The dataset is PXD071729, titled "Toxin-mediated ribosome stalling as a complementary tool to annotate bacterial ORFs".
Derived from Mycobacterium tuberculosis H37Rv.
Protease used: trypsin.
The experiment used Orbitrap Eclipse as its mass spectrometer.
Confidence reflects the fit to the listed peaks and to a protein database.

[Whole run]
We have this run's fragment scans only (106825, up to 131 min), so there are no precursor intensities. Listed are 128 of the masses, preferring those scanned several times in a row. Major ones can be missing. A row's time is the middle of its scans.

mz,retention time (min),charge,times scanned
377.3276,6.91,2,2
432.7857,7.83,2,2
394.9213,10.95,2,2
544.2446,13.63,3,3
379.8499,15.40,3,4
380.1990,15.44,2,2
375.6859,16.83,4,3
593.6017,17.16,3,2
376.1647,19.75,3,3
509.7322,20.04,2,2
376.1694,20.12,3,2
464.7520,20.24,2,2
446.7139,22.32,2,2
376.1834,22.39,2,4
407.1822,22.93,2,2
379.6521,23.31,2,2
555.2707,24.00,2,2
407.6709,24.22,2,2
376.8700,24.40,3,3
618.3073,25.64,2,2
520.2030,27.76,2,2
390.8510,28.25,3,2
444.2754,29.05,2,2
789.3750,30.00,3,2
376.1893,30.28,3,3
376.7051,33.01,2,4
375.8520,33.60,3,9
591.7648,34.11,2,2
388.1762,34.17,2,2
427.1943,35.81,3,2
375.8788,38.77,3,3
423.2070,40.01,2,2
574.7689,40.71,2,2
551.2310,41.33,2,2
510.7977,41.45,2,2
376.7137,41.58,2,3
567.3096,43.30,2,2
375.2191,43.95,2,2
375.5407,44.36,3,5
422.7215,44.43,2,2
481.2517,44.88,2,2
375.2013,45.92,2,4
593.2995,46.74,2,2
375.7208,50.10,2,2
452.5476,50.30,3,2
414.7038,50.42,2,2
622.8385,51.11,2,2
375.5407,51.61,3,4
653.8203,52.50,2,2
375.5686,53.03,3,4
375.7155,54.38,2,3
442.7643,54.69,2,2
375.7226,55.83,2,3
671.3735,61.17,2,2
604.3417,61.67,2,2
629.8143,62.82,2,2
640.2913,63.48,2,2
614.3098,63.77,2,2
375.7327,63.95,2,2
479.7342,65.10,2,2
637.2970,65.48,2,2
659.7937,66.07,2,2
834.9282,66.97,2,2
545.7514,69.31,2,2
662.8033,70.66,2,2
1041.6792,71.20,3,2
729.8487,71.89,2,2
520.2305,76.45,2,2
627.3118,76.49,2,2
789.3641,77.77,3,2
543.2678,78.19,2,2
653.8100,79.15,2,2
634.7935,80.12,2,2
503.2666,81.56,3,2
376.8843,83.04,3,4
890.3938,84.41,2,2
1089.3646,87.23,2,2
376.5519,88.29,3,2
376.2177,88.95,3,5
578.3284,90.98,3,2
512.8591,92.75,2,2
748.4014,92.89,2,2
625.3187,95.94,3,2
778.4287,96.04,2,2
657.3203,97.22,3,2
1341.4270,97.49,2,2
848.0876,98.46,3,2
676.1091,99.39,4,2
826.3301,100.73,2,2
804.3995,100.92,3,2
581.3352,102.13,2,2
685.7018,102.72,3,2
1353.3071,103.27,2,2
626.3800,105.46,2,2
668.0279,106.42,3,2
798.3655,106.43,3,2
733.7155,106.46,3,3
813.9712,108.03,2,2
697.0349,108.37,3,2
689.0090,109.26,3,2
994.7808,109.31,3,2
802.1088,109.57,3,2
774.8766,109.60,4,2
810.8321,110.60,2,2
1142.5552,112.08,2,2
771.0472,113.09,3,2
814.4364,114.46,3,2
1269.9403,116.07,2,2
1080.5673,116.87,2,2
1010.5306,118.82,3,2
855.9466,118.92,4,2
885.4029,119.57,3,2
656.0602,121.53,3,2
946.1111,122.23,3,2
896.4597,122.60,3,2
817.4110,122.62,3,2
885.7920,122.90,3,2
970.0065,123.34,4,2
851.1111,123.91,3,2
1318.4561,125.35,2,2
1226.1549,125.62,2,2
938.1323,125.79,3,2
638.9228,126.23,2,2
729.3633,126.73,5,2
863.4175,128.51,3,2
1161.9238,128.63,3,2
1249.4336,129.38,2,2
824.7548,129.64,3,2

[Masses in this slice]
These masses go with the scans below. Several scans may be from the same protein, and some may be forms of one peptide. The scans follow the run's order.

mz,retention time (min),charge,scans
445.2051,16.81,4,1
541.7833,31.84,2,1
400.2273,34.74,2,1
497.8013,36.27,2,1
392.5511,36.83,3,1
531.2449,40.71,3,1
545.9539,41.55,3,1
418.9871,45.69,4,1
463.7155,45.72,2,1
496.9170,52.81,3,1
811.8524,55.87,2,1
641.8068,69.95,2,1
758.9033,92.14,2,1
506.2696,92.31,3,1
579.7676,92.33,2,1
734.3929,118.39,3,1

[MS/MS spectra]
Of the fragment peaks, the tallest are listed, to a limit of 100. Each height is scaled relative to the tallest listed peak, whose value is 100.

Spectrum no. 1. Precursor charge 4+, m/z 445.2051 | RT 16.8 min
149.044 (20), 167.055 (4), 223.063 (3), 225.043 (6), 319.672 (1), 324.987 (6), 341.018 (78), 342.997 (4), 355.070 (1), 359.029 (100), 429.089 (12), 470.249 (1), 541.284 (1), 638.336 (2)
Fragment matches: y4 = 470.249, y5 = 541.284, y6 = 638.336, y6^2+ = 319.672
Peptide candidates: {"SDAGQTGHGANGSPAGTHR": "tentative, 60%"}

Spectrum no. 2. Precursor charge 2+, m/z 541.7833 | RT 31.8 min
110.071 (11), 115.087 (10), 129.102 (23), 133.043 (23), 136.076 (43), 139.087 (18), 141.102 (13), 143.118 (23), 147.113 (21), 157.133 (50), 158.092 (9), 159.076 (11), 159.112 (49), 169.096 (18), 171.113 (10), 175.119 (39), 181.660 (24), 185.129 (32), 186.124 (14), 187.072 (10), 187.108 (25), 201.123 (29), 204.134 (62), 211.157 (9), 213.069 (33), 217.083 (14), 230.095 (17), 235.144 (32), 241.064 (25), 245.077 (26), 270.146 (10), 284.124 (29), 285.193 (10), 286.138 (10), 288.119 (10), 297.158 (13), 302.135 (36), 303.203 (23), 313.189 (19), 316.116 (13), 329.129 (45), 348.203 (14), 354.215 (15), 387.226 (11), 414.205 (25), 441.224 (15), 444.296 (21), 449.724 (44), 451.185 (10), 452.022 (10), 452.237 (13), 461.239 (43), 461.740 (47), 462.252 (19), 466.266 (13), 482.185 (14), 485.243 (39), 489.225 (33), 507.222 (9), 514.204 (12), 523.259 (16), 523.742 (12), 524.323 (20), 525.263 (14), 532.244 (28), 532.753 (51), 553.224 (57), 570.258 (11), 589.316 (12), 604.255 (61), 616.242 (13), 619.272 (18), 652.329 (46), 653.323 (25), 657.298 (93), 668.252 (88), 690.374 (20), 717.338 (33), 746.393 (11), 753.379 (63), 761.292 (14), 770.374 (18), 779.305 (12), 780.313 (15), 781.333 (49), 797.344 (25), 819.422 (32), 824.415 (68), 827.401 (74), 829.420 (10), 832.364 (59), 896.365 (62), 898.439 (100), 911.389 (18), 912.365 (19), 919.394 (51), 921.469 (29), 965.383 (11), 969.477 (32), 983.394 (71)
Fragment matches: y1 = 175.119, y3 = 441.224, y4 = 570.258, y5 = 657.298, y6 = 770.374, y7 = 827.401, y7^2+ = 414.205, y8 = 898.439, y8^2+ = 449.724, y9 = 969.477, y9^2+ = 485.243, b2 = 185.129, b4 = 313.189, y1-17 = 158.092, a2 = 157.133, a4 = 285.193, imm(H) = 110.071
Peptide candidates: {"LAAGISEHER": "confident, 99%"}
Apparently also in the isolation window: C(cam)PATGEYVGK/2 at m/z 541.25, with y1 = 147.113, y2 = 204.134, y3 = 303.203, b3 = 329.129, y4 = 466.266, b6 = 616.242, y6 = 652.329, y7 = 753.379, b7 = 779.305, y8 = 824.415, y9 = 921.469

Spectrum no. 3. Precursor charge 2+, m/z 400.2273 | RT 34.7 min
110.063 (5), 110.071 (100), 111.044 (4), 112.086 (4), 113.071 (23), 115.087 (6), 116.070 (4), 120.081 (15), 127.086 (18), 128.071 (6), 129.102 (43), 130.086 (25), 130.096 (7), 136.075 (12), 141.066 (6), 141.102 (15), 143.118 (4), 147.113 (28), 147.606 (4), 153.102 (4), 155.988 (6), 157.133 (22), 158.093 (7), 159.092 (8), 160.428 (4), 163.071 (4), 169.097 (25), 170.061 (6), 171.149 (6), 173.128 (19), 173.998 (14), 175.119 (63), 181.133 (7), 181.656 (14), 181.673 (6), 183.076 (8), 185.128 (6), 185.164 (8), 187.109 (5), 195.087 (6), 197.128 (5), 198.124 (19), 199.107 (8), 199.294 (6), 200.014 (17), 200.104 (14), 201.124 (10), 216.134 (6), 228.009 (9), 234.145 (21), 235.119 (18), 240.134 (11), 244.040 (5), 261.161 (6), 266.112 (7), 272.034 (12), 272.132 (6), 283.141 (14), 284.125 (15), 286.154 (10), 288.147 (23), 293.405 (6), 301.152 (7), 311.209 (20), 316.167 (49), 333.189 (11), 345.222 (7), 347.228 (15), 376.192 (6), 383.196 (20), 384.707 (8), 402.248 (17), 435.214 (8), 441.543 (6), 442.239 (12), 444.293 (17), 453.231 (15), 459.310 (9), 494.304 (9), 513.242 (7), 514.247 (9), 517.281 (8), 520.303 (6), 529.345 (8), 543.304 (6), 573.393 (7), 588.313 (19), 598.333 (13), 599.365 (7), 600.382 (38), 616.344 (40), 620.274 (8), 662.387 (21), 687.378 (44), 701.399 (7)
Fragment matches: y1 = 147.113, y2 = 234.145, y3 = 347.228, y6 = 662.387, b2 = 235.119, b4 = 453.231, y1-18 = 129.102, y1-17 = 130.086, y2-18 = 216.134, b3-18 = 288.147, b4-18 = 435.214, int. PAF = 316.167, imm(H) = 110.071, imm(F) = 120.081
Peptide candidates: {"HPAFLSK": "confident, 99%"}
Apparently also in the isolation window: IAGDVVAR/2 at m/z 400.74, with y1 = 175.119, b2 = 185.128, y3 = 345.222, y4 = 444.293, y6 = 616.344, y7 = 687.378

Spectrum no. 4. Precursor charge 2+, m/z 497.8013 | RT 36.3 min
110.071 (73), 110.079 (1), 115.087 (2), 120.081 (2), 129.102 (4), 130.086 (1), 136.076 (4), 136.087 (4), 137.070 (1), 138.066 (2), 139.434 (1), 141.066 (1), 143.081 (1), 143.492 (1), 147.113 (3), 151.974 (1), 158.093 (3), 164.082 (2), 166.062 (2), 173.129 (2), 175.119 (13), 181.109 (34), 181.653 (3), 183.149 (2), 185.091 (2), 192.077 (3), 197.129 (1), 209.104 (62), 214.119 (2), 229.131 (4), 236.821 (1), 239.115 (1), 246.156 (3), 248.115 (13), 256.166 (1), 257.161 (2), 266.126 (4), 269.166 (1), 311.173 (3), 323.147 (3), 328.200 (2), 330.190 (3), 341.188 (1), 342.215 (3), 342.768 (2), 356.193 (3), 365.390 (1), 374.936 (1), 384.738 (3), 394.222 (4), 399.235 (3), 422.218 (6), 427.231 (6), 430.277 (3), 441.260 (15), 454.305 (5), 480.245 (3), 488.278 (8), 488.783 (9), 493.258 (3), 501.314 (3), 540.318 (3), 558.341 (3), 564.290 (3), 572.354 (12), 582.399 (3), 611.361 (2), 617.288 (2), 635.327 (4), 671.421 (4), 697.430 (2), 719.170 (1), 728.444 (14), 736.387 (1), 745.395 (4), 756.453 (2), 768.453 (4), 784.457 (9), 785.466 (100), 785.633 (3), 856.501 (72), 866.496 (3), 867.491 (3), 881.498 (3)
Fragment matches: y1 = 147.113, y4 = 454.305, y5 = 582.399, y6 = 697.430, y7 = 784.457, y8^2+ = 441.260, y1-18 = 129.102, y1-17 = 130.086, a2 = 183.149
Peptide candidates: {"IPSDKPPIK": "fairly confident, 90%"}
Apparently also in the isolation window: HAGGVAAAIAR/2 at m/z 497.28, with y1 = 175.119, b2 = 209.104, y2 = 246.156, b3 = 266.126, b4 = 323.147, b5 = 422.218, y4 = 430.277, y5 = 501.314, b7 = 564.290, y6 = 572.354, b8 = 635.327, y7 = 671.421, y8 = 728.444, y9 = 785.466, y10 = 856.501

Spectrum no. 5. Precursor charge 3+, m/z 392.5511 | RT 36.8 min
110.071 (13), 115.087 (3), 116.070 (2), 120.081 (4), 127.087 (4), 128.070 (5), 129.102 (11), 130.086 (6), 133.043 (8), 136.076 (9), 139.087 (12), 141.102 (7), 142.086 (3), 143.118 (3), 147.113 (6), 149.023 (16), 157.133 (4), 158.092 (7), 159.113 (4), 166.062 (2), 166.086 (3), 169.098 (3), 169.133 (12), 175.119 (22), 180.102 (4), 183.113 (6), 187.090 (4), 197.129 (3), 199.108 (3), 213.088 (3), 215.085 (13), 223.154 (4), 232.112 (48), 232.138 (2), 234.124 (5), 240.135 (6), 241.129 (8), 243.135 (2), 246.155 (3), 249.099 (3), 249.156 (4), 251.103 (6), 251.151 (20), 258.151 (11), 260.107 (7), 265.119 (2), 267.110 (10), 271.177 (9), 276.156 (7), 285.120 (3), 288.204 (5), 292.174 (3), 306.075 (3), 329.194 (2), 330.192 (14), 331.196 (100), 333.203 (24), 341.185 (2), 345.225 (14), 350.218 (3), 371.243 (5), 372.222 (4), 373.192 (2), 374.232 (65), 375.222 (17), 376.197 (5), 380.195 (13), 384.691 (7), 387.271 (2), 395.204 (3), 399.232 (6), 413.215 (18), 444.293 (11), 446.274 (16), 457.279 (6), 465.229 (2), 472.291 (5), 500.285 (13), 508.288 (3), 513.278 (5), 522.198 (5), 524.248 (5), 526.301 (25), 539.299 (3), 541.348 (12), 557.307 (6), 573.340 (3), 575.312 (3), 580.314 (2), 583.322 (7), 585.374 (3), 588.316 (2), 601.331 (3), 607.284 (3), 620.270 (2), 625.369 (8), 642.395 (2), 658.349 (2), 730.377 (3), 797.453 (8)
Fragment matches: y1 = 175.119, y2 = 288.204, y3 = 345.225, y4 = 446.274, y5 = 575.312, b3 = 371.243, b4 = 500.285, b5 = 601.331, b6 = 730.377, y1-17 = 158.092, y2-17 = 271.177, y5-18 = 557.307, y6-18 = 658.349, b2-17 = 241.129, b5-18 = 583.322, a4 = 472.291, a5 = 573.340
Peptide candidates: {"TRIETETGIR": "fairly confident, 90%"}
Apparently also in the isolation window: AATPGVIR/2 at m/z 392.74, with b4 = 341.185, y3 = 387.271, y4 = 444.293, y5 = 541.348, y6 = 642.395

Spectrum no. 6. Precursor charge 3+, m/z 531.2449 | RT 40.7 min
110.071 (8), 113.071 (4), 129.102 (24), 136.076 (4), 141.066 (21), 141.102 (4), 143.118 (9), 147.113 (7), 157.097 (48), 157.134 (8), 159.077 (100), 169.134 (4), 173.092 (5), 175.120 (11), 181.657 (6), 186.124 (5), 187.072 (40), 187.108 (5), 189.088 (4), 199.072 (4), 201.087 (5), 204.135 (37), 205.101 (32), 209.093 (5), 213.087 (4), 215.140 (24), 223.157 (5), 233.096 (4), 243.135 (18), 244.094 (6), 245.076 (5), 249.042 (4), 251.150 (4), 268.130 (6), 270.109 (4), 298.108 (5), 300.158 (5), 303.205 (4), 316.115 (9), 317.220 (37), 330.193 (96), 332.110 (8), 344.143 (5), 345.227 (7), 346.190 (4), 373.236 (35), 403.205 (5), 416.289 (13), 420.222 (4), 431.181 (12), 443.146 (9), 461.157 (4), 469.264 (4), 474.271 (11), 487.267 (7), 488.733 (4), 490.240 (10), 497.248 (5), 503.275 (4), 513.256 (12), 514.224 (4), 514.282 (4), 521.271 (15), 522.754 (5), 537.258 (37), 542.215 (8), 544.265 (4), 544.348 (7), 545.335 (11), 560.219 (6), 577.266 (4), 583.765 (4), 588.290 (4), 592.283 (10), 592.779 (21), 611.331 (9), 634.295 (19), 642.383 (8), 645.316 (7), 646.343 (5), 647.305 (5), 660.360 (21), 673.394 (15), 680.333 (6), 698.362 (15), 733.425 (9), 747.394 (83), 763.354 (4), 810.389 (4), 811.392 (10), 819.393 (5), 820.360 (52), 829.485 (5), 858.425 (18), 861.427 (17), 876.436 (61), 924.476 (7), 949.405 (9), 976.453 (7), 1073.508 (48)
Fragment matches: y1 = 175.120, y3 = 345.227, y4 = 474.271, y5 = 611.331, y6 = 698.362, y7 = 861.427, y8 = 976.453, y8^2+ = 488.733, y9 = 1073.508, y9^2+ = 537.258, b2 = 233.096, y10-18^2+ = 592.283, y10-17^2+ = 592.779, a2 = 205.101, imm(H) = 110.071, imm(Y) = 136.076
Peptide candidates: {"TMGTQPDYSHEVAR": "confident, 99%"}
Apparently also in the isolation window: DAESDEVLGK/2 at m/z 531.75, with y1 = 147.113, b2 = 187.072, y2 = 204.135, b3 = 316.115, y3 = 317.220, y4 = 416.289, y5 = 545.335, y6 = 660.360, y7 = 747.394, y8 = 876.436

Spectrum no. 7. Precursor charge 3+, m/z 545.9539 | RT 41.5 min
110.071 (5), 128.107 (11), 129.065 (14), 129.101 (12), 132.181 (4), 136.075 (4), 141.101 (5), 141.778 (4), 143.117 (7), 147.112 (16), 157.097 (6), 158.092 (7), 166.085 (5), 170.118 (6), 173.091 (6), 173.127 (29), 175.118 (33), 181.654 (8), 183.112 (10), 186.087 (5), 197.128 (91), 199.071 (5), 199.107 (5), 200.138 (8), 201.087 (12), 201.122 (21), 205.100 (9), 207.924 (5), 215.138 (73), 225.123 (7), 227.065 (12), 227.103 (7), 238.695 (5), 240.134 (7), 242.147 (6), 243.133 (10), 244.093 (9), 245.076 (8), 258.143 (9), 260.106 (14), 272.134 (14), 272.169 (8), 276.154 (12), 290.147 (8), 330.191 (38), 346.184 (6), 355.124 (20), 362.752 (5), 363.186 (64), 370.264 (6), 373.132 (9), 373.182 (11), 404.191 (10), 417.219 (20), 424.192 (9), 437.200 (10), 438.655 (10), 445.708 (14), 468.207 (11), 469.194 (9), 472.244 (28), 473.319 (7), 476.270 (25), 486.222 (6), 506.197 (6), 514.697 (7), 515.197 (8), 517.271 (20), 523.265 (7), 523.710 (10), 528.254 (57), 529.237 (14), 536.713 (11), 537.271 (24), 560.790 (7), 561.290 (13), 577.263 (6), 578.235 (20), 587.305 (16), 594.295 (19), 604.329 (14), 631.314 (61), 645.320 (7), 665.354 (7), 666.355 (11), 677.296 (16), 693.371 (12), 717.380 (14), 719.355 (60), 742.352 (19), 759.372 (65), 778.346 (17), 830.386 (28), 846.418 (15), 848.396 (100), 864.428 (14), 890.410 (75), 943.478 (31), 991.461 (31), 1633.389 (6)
Fragment matches: y1 = 175.118, y4 = 473.319, y6 = 717.380, y7 = 846.418, y8 = 943.478, y8^2+ = 472.244, b5 = 424.192, b6 = 523.265, b7 = 594.295, b8 = 693.371, y1-17 = 158.092, imm(H) = 110.071
Peptide candidates: {"TGGHAVAVPEEDKGLR": "fairly confident, 90%"}
Apparently also in the isolation window: VTMQNLNDR/2 at m/z 545.77, with b2 = 201.122, y4 = 517.271, y5 = 631.314, y6 = 759.372, y7 = 890.410, y8 = 991.461

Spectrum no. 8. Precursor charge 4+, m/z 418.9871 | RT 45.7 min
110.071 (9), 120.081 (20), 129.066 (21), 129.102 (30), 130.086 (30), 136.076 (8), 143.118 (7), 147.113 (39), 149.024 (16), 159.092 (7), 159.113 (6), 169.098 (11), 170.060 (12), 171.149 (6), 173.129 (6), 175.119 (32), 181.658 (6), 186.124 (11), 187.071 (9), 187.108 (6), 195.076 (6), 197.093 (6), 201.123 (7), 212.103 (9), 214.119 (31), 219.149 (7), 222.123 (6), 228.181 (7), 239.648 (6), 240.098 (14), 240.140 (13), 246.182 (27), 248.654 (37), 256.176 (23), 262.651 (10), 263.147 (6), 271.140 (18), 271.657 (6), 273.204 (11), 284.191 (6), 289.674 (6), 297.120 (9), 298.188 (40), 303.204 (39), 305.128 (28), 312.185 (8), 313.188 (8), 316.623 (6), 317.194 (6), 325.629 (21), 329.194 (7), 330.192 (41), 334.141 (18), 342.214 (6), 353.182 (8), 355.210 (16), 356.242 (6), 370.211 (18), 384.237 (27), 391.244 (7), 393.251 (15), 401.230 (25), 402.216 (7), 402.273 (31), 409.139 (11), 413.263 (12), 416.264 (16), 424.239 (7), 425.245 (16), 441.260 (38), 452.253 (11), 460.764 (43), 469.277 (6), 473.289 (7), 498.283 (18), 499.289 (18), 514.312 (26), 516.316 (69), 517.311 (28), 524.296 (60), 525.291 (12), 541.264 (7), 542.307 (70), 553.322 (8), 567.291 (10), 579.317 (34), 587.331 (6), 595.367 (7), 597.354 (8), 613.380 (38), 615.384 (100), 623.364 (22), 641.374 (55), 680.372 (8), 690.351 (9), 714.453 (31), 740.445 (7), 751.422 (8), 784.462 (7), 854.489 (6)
Fragment matches: y1 = 175.119, y3 = 329.194, y7^2+ = 425.245, y8^2+ = 460.764, y9^2+ = 517.311, y15^4+ = 401.230, b2 = 169.098, b6 = 541.264, y8-17^2+ = 452.253, imm(H) = 110.071
Peptide candidates: {"APVSGEVIAVQHRPGR": "fairly confident, 90%"}
Apparently also in the isolation window: RVQGTVVNVGVK/3 at m/z 419.25, with y1 = 147.113, y2 = 246.182, b2 = 256.176, y3 = 303.204, b3 = 384.237, y4 = 402.273, b4 = 441.260, y5 = 516.316, b5 = 542.307, y6 = 615.384, b6 = 641.374, y7 = 714.453, b7 = 740.445, b8 = 854.489

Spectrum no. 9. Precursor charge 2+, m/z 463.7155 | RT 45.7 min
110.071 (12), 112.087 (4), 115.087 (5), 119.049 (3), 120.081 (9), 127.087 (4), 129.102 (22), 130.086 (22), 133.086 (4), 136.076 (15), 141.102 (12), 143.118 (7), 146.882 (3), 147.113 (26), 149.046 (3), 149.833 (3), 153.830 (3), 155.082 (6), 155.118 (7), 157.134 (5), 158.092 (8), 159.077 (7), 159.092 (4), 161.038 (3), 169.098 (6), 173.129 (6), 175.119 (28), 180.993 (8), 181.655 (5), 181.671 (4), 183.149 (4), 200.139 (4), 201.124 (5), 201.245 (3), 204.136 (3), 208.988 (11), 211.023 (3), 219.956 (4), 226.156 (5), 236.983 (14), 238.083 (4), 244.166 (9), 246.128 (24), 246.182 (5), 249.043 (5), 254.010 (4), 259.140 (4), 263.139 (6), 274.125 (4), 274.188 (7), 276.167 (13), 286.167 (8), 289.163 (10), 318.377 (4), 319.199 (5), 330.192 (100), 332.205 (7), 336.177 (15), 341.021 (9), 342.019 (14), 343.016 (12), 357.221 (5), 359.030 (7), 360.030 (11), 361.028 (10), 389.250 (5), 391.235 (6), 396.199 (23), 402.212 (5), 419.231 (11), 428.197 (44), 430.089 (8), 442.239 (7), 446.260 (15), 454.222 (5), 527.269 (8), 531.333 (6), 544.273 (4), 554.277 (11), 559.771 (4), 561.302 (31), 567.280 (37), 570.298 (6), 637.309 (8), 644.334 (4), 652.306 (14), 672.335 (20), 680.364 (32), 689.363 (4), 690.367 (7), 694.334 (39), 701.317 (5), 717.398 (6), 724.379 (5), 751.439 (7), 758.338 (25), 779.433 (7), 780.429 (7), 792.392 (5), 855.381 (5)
Fragment matches: y1 = 175.119, y4 = 554.277, y5 = 701.317, y6 = 758.338, y7 = 855.381, y7^2+ = 428.197, b2 = 169.098, y1-17 = 158.092, y6-64 = 694.334, y7-64^2+ = 396.199, a2 = 141.102, imm(R-17) = 112.087, imm(F) = 120.081
Peptide candidates: {"APGM(ox)TMFR": "fairly confident, 90%"}

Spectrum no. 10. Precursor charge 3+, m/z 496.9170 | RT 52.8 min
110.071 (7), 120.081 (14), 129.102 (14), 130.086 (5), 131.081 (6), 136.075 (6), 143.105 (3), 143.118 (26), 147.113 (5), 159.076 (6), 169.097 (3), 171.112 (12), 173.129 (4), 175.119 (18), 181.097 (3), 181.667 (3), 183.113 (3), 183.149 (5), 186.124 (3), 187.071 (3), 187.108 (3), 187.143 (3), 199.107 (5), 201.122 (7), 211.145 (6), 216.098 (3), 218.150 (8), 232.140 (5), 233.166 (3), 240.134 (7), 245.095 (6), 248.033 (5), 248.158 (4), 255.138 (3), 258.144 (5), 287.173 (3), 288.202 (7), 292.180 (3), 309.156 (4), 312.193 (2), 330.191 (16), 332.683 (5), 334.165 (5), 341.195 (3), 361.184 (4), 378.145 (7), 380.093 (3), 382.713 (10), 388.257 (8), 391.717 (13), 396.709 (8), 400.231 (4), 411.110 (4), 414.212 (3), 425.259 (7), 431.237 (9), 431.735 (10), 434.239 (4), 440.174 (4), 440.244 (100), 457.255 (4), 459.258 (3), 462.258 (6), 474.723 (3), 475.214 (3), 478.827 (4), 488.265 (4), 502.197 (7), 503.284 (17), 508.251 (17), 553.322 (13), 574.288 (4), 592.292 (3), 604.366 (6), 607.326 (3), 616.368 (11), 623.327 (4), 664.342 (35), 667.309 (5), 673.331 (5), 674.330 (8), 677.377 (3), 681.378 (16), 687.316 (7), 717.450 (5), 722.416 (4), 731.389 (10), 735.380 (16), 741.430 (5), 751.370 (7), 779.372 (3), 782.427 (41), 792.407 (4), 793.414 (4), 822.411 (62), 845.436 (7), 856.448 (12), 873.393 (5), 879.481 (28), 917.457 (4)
Fragment matches: y1 = 147.113, y2 = 218.150, y4 = 388.257, y5 = 503.284, y6 = 616.368, y7 = 731.389, y9 = 917.457, b2 = 186.124, b7 = 687.316, y1-18 = 129.102, y1-17 = 130.086, y2-17 = 201.122, b2-17 = 169.097
Peptide candidates: {"GKPM(ox)AADADLDGLAK": "fairly confident, 90%"}
Apparently also in the isolation window: AVSAGVFEGR/2 at m/z 496.76, with b2 = 171.112, y1 = 175.119, y2 = 232.140, b3 = 258.144, y3 = 361.184, y4 = 508.251, y6 = 664.342, y7 = 735.380, y8 = 822.411

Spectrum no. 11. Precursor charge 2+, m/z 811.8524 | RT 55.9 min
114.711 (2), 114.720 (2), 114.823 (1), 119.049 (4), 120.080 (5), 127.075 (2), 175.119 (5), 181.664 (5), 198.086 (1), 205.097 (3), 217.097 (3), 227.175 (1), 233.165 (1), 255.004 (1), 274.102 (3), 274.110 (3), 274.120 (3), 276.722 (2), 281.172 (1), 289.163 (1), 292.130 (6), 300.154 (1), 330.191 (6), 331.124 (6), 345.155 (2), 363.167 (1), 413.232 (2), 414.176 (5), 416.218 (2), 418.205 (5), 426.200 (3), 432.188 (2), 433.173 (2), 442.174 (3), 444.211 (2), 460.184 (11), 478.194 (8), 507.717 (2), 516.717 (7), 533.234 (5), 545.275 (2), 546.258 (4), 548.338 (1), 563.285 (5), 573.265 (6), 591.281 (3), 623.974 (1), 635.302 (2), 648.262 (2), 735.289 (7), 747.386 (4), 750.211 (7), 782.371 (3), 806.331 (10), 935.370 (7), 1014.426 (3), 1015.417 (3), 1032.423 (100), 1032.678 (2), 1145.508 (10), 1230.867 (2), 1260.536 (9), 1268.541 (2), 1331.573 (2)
Fragment matches: y1 = 175.119, y3 = 418.205, y4 = 533.234, y5 = 648.262, y6 = 735.289, y7 = 806.331, y8 = 935.370, y9 = 1032.423, y9^2+ = 516.717, y10 = 1145.508, y10^2+ = 573.265, y11 = 1260.536, y12 = 1331.573, b2 = 205.097, b3 = 292.130, b4 = 363.167, b5 = 478.194, b6 = 591.281, y9-18 = 1014.426, y9-18^2+ = 507.717, b3-18 = 274.120, b4-18 = 345.155, b5-18 = 460.184, a6 = 563.285, int. SAD = 274.102, int. ADL = 300.154, int. GSAD = 331.124, imm(F) = 120.080
Peptide candidates: {"FGSADLPEASDDNER": "confident, 99%"}

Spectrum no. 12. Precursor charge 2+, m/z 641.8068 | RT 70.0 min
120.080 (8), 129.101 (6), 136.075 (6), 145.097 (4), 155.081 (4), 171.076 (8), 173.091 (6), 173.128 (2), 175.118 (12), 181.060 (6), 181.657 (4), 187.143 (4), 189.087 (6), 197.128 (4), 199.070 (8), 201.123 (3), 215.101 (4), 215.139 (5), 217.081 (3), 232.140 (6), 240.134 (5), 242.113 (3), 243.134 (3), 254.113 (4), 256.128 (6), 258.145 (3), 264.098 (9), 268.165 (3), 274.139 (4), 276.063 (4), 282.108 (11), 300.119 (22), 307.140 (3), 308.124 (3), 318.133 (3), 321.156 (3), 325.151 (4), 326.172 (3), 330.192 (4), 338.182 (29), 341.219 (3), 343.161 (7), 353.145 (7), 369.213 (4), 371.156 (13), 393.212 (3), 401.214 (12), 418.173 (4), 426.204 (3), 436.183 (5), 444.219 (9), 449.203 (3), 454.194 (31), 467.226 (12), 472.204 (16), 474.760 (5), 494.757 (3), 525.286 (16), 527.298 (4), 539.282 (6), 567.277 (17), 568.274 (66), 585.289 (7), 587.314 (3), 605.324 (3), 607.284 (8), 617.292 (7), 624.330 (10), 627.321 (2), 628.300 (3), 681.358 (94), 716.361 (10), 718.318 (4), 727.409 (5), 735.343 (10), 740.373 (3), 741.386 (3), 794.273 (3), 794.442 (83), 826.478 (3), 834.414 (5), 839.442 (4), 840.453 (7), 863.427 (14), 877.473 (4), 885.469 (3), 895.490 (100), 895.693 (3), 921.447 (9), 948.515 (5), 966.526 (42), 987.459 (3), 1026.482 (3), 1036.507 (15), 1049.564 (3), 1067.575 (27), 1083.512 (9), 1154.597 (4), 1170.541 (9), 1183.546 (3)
Fragment matches: y1 = 175.118, y2 = 232.140, y4 = 444.219, y5 = 607.284, y6 = 735.343, y7 = 834.414, y8 = 921.447, y10 = 1183.546, b2 = 215.101, b4 = 449.203, y4-18 = 426.204, y6-17 = 718.318, imm(F) = 120.080, imm(Y) = 136.075
Peptide candidates: {"VDFSVQYPDGR": "fairly confident, 90%"}
Apparently also in the isolation window: ESTATLITEYR/2 at m/z 642.33, with b2 = 217.081, y2 = 338.182, y3 = 467.226, y4 = 568.274, y5 = 681.358, y6 = 794.442, y7 = 895.490, y8 = 966.526, y9 = 1067.575

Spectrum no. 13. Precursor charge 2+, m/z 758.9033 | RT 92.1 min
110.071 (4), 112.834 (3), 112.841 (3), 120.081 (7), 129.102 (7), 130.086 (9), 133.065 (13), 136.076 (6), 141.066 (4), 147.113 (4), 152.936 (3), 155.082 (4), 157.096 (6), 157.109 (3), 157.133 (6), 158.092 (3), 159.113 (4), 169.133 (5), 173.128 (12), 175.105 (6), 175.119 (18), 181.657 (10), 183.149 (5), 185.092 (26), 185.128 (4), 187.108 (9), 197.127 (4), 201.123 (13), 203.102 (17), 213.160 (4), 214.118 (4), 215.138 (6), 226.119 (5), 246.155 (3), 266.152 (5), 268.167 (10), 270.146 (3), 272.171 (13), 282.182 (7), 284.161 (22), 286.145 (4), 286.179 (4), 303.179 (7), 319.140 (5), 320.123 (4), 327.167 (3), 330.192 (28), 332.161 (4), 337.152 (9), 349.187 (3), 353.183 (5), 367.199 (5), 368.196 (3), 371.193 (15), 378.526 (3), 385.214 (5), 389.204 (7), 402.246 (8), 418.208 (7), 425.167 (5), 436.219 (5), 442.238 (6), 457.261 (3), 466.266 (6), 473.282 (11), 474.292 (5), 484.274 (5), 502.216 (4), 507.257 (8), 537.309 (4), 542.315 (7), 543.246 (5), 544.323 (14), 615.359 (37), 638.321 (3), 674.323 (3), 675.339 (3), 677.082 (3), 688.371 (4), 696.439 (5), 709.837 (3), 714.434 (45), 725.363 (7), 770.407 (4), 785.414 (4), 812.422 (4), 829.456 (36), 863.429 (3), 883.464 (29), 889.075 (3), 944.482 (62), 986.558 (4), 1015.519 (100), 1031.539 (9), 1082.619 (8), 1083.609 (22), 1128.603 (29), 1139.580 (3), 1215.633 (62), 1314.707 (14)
Fragment matches: y1 = 175.119, y2 = 303.179, y3 = 402.246, y4 = 473.282, y5 = 544.323, y6 = 615.359, y7 = 714.434, y8 = 829.456, y9 = 944.482, y10 = 1015.519, y11 = 1128.603, y12 = 1215.633, y13 = 1314.707, b2 = 203.102, b4 = 389.204, y1-18 = 157.109, y1-17 = 158.092, y8-17 = 812.422, b2-18 = 185.092, b3-18 = 284.161, b4-18 = 371.193, b5-18 = 484.274, a2 = 175.105, int. LA-28 = 157.133, int. VS-28 = 159.113, int. TV-28 = 173.128, int. LA = 185.128, int. VS = 187.108, int. TV = 201.123, int. AAA = 214.118
Peptide candidates: {"TTVSLADDVAAAVQR": "confident, 99%"}

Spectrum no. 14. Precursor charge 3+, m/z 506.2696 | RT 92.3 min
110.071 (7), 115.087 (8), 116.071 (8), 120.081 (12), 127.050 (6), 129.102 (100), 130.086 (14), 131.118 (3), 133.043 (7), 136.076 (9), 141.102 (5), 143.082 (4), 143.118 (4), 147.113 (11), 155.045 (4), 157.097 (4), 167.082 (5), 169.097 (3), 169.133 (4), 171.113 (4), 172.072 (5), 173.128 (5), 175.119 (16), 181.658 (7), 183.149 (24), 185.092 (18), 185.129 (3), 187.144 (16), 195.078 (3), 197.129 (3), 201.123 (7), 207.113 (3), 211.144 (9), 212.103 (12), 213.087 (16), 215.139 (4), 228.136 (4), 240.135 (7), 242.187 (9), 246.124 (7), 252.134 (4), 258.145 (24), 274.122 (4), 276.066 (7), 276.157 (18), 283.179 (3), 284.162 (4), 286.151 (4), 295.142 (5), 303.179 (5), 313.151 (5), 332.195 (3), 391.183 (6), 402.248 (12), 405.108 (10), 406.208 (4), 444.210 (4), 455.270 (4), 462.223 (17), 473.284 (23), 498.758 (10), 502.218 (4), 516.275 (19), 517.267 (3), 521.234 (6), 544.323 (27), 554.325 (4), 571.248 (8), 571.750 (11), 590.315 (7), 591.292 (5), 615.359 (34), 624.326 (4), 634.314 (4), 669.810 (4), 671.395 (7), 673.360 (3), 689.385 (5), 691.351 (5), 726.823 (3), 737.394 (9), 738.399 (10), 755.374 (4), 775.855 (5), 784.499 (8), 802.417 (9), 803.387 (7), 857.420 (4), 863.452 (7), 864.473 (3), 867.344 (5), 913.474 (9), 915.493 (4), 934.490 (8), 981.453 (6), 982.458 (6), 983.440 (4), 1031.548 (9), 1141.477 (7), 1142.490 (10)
The same neutral mass as scan 13, in a different charge state and at about the same time. Recurring here: that scan's y1, y2, y3, y4, y5 and y6.
Fragment matches: y1 = 175.119, y2 = 303.179, y3 = 402.248, y4 = 473.284, y5 = 544.323, y6 = 615.359, b8 = 803.387, y2-17 = 286.151, b2-18 = 185.092, b3-18 = 284.162
Peptide candidates: {"TTVSLADDVAAAVQR": "confident, 99%"}

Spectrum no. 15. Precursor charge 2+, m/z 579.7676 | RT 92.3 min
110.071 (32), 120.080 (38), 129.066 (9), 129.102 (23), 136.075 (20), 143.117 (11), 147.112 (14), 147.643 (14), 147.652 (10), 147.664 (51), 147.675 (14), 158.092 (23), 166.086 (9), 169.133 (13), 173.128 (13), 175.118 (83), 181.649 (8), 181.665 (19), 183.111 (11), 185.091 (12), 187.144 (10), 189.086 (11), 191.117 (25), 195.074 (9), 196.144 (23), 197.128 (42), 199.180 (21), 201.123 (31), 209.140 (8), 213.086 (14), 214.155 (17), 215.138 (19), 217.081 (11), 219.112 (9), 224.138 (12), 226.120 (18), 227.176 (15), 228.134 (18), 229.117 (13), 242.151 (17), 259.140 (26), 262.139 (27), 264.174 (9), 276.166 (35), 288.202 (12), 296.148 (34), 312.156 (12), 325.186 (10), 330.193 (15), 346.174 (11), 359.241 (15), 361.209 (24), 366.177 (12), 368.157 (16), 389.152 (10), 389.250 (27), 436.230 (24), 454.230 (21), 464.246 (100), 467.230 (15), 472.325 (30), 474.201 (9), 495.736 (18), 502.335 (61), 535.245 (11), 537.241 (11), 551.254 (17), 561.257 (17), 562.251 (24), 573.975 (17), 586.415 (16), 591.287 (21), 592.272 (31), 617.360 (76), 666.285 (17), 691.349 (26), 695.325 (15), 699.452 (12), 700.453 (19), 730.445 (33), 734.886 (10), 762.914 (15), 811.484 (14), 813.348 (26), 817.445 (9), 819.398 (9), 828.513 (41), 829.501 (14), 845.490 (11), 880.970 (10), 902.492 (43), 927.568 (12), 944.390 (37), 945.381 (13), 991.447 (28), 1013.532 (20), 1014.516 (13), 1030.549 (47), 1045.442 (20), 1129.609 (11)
Fragment matches: y1 = 175.118, y4 = 436.230, y5 = 551.254, y6 = 666.285, y7 = 813.348, y8 = 944.390, y9 = 1045.442, b2 = 215.138, b3 = 346.174, y1-17 = 158.092, b2-18 = 197.128, a2 = 187.144, imm(F) = 120.080
Peptide candidates: {"LTMFDDFGGR": "confident, 99%"}
Apparently also in the isolation window: QLTEHVQGDIDLITR/3 at m/z 579.98, with b2 = 242.151, y2 = 276.166, y3 = 389.250, y4 = 502.335, y5 = 617.360, y6 = 730.445, y8 = 902.492, y9 = 1030.549

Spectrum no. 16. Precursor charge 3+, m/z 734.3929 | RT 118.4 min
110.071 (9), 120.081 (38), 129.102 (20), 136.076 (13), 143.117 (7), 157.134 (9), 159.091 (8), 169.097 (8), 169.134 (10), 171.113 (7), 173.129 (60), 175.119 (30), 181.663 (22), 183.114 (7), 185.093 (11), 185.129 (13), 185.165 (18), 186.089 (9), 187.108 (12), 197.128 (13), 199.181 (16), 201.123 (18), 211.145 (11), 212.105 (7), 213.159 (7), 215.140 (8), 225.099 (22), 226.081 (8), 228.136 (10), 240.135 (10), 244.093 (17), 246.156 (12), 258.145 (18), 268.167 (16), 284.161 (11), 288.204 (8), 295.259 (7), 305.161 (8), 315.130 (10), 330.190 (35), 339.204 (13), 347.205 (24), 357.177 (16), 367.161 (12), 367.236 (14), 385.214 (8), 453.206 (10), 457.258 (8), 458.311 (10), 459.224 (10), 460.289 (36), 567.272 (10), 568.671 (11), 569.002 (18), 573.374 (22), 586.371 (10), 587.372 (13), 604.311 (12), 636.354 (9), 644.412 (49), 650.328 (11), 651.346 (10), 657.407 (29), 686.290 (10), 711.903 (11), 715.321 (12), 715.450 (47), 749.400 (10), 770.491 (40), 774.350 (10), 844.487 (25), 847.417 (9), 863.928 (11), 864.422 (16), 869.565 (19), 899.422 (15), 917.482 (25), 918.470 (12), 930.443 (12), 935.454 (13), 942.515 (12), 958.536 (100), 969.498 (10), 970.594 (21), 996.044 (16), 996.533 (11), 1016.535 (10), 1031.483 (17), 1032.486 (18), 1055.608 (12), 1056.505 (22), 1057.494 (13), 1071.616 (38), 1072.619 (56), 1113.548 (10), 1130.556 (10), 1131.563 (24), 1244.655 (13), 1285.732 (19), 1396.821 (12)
Fragment matches: y1 = 175.119, y2 = 246.156, y3 = 347.205, y4 = 460.289, y5 = 573.374, y6 = 644.412, y7 = 715.450, y8 = 844.487, y9 = 958.536, y10 = 1071.616, b2 = 201.123, b3 = 258.145, b11 = 1031.483, b12 = 1130.556, b2-18 = 183.114, b3-18 = 240.135, b10-18 = 899.422, a2 = 173.129, int. GAD = 244.093, int. NEA = 315.130, int. INE = 357.177, b11 13C = 1032.486
Peptide candidates: {"TVGMTGADLANVINEAALLTAR": "confident, 99%"}

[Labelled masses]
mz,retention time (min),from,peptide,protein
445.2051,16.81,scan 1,SDAGQTGHGANGSPAGTHR (uncertain),"ftsH, if the peptide is right"
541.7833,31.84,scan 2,LAAGISEHER,msl3
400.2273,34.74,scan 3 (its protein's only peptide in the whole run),HPAFLSK,aprA (rests on one peptide)
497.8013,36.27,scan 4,IPSDKPPIK,ftsH
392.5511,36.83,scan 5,TRIETETGIR,msl3 (or a close relative)
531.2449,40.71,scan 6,TMGTQPDYSHEVAR,ftsH
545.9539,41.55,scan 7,TGGHAVAVPEEDKGLR,ftsH
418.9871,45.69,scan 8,APVSGEVIAVQHRPGR,psd
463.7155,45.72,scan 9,APGM(ox)TMFR,ctaD
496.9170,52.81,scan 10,GKPM(ox)AADADLDGLAK,ftsH
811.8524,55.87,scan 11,FGSADLPEASDDNER,psd
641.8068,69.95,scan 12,VDFSVQYPDGR,msl3
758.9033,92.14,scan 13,TTVSLADDVAAAVQR,Ribbon-helix-helix protein CopG domain-containing protein (O06243)
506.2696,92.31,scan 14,TTVSLADDVAAAVQR,Ribbon-helix-helix protein CopG domain-containing protein (O06243)
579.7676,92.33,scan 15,LTMFDDFGGR,ftsH
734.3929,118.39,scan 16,TVGMTGADLANVINEAALLTAR,ftsH

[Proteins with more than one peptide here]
- Scans 2, 5 and 12: 3 peptides of Mycolipanoate synthase (msl3, A0A089QRB9). These scans cover residues 855-865, 1173-1182 and 2048-2057 of its 2085 residues. 1 of the peptides could also come from a close relative.
- Scans 4, 6, 7, 10, 15 and 16: 6 peptides of ATP-dependent zinc metalloprotease FtsH (ftsH, P9WQN3). These scans cover residues 348-362, 364-385, 453-468, 539-552 and 611-629 of its 760 residues. Scan 1 may belong here too.
- Scans 8 and 11: 2 peptides of Phosphatidylserine decarboxylase proenzyme (psd, P9WHQ5). These scans cover residues 121-151 of its 231 residues.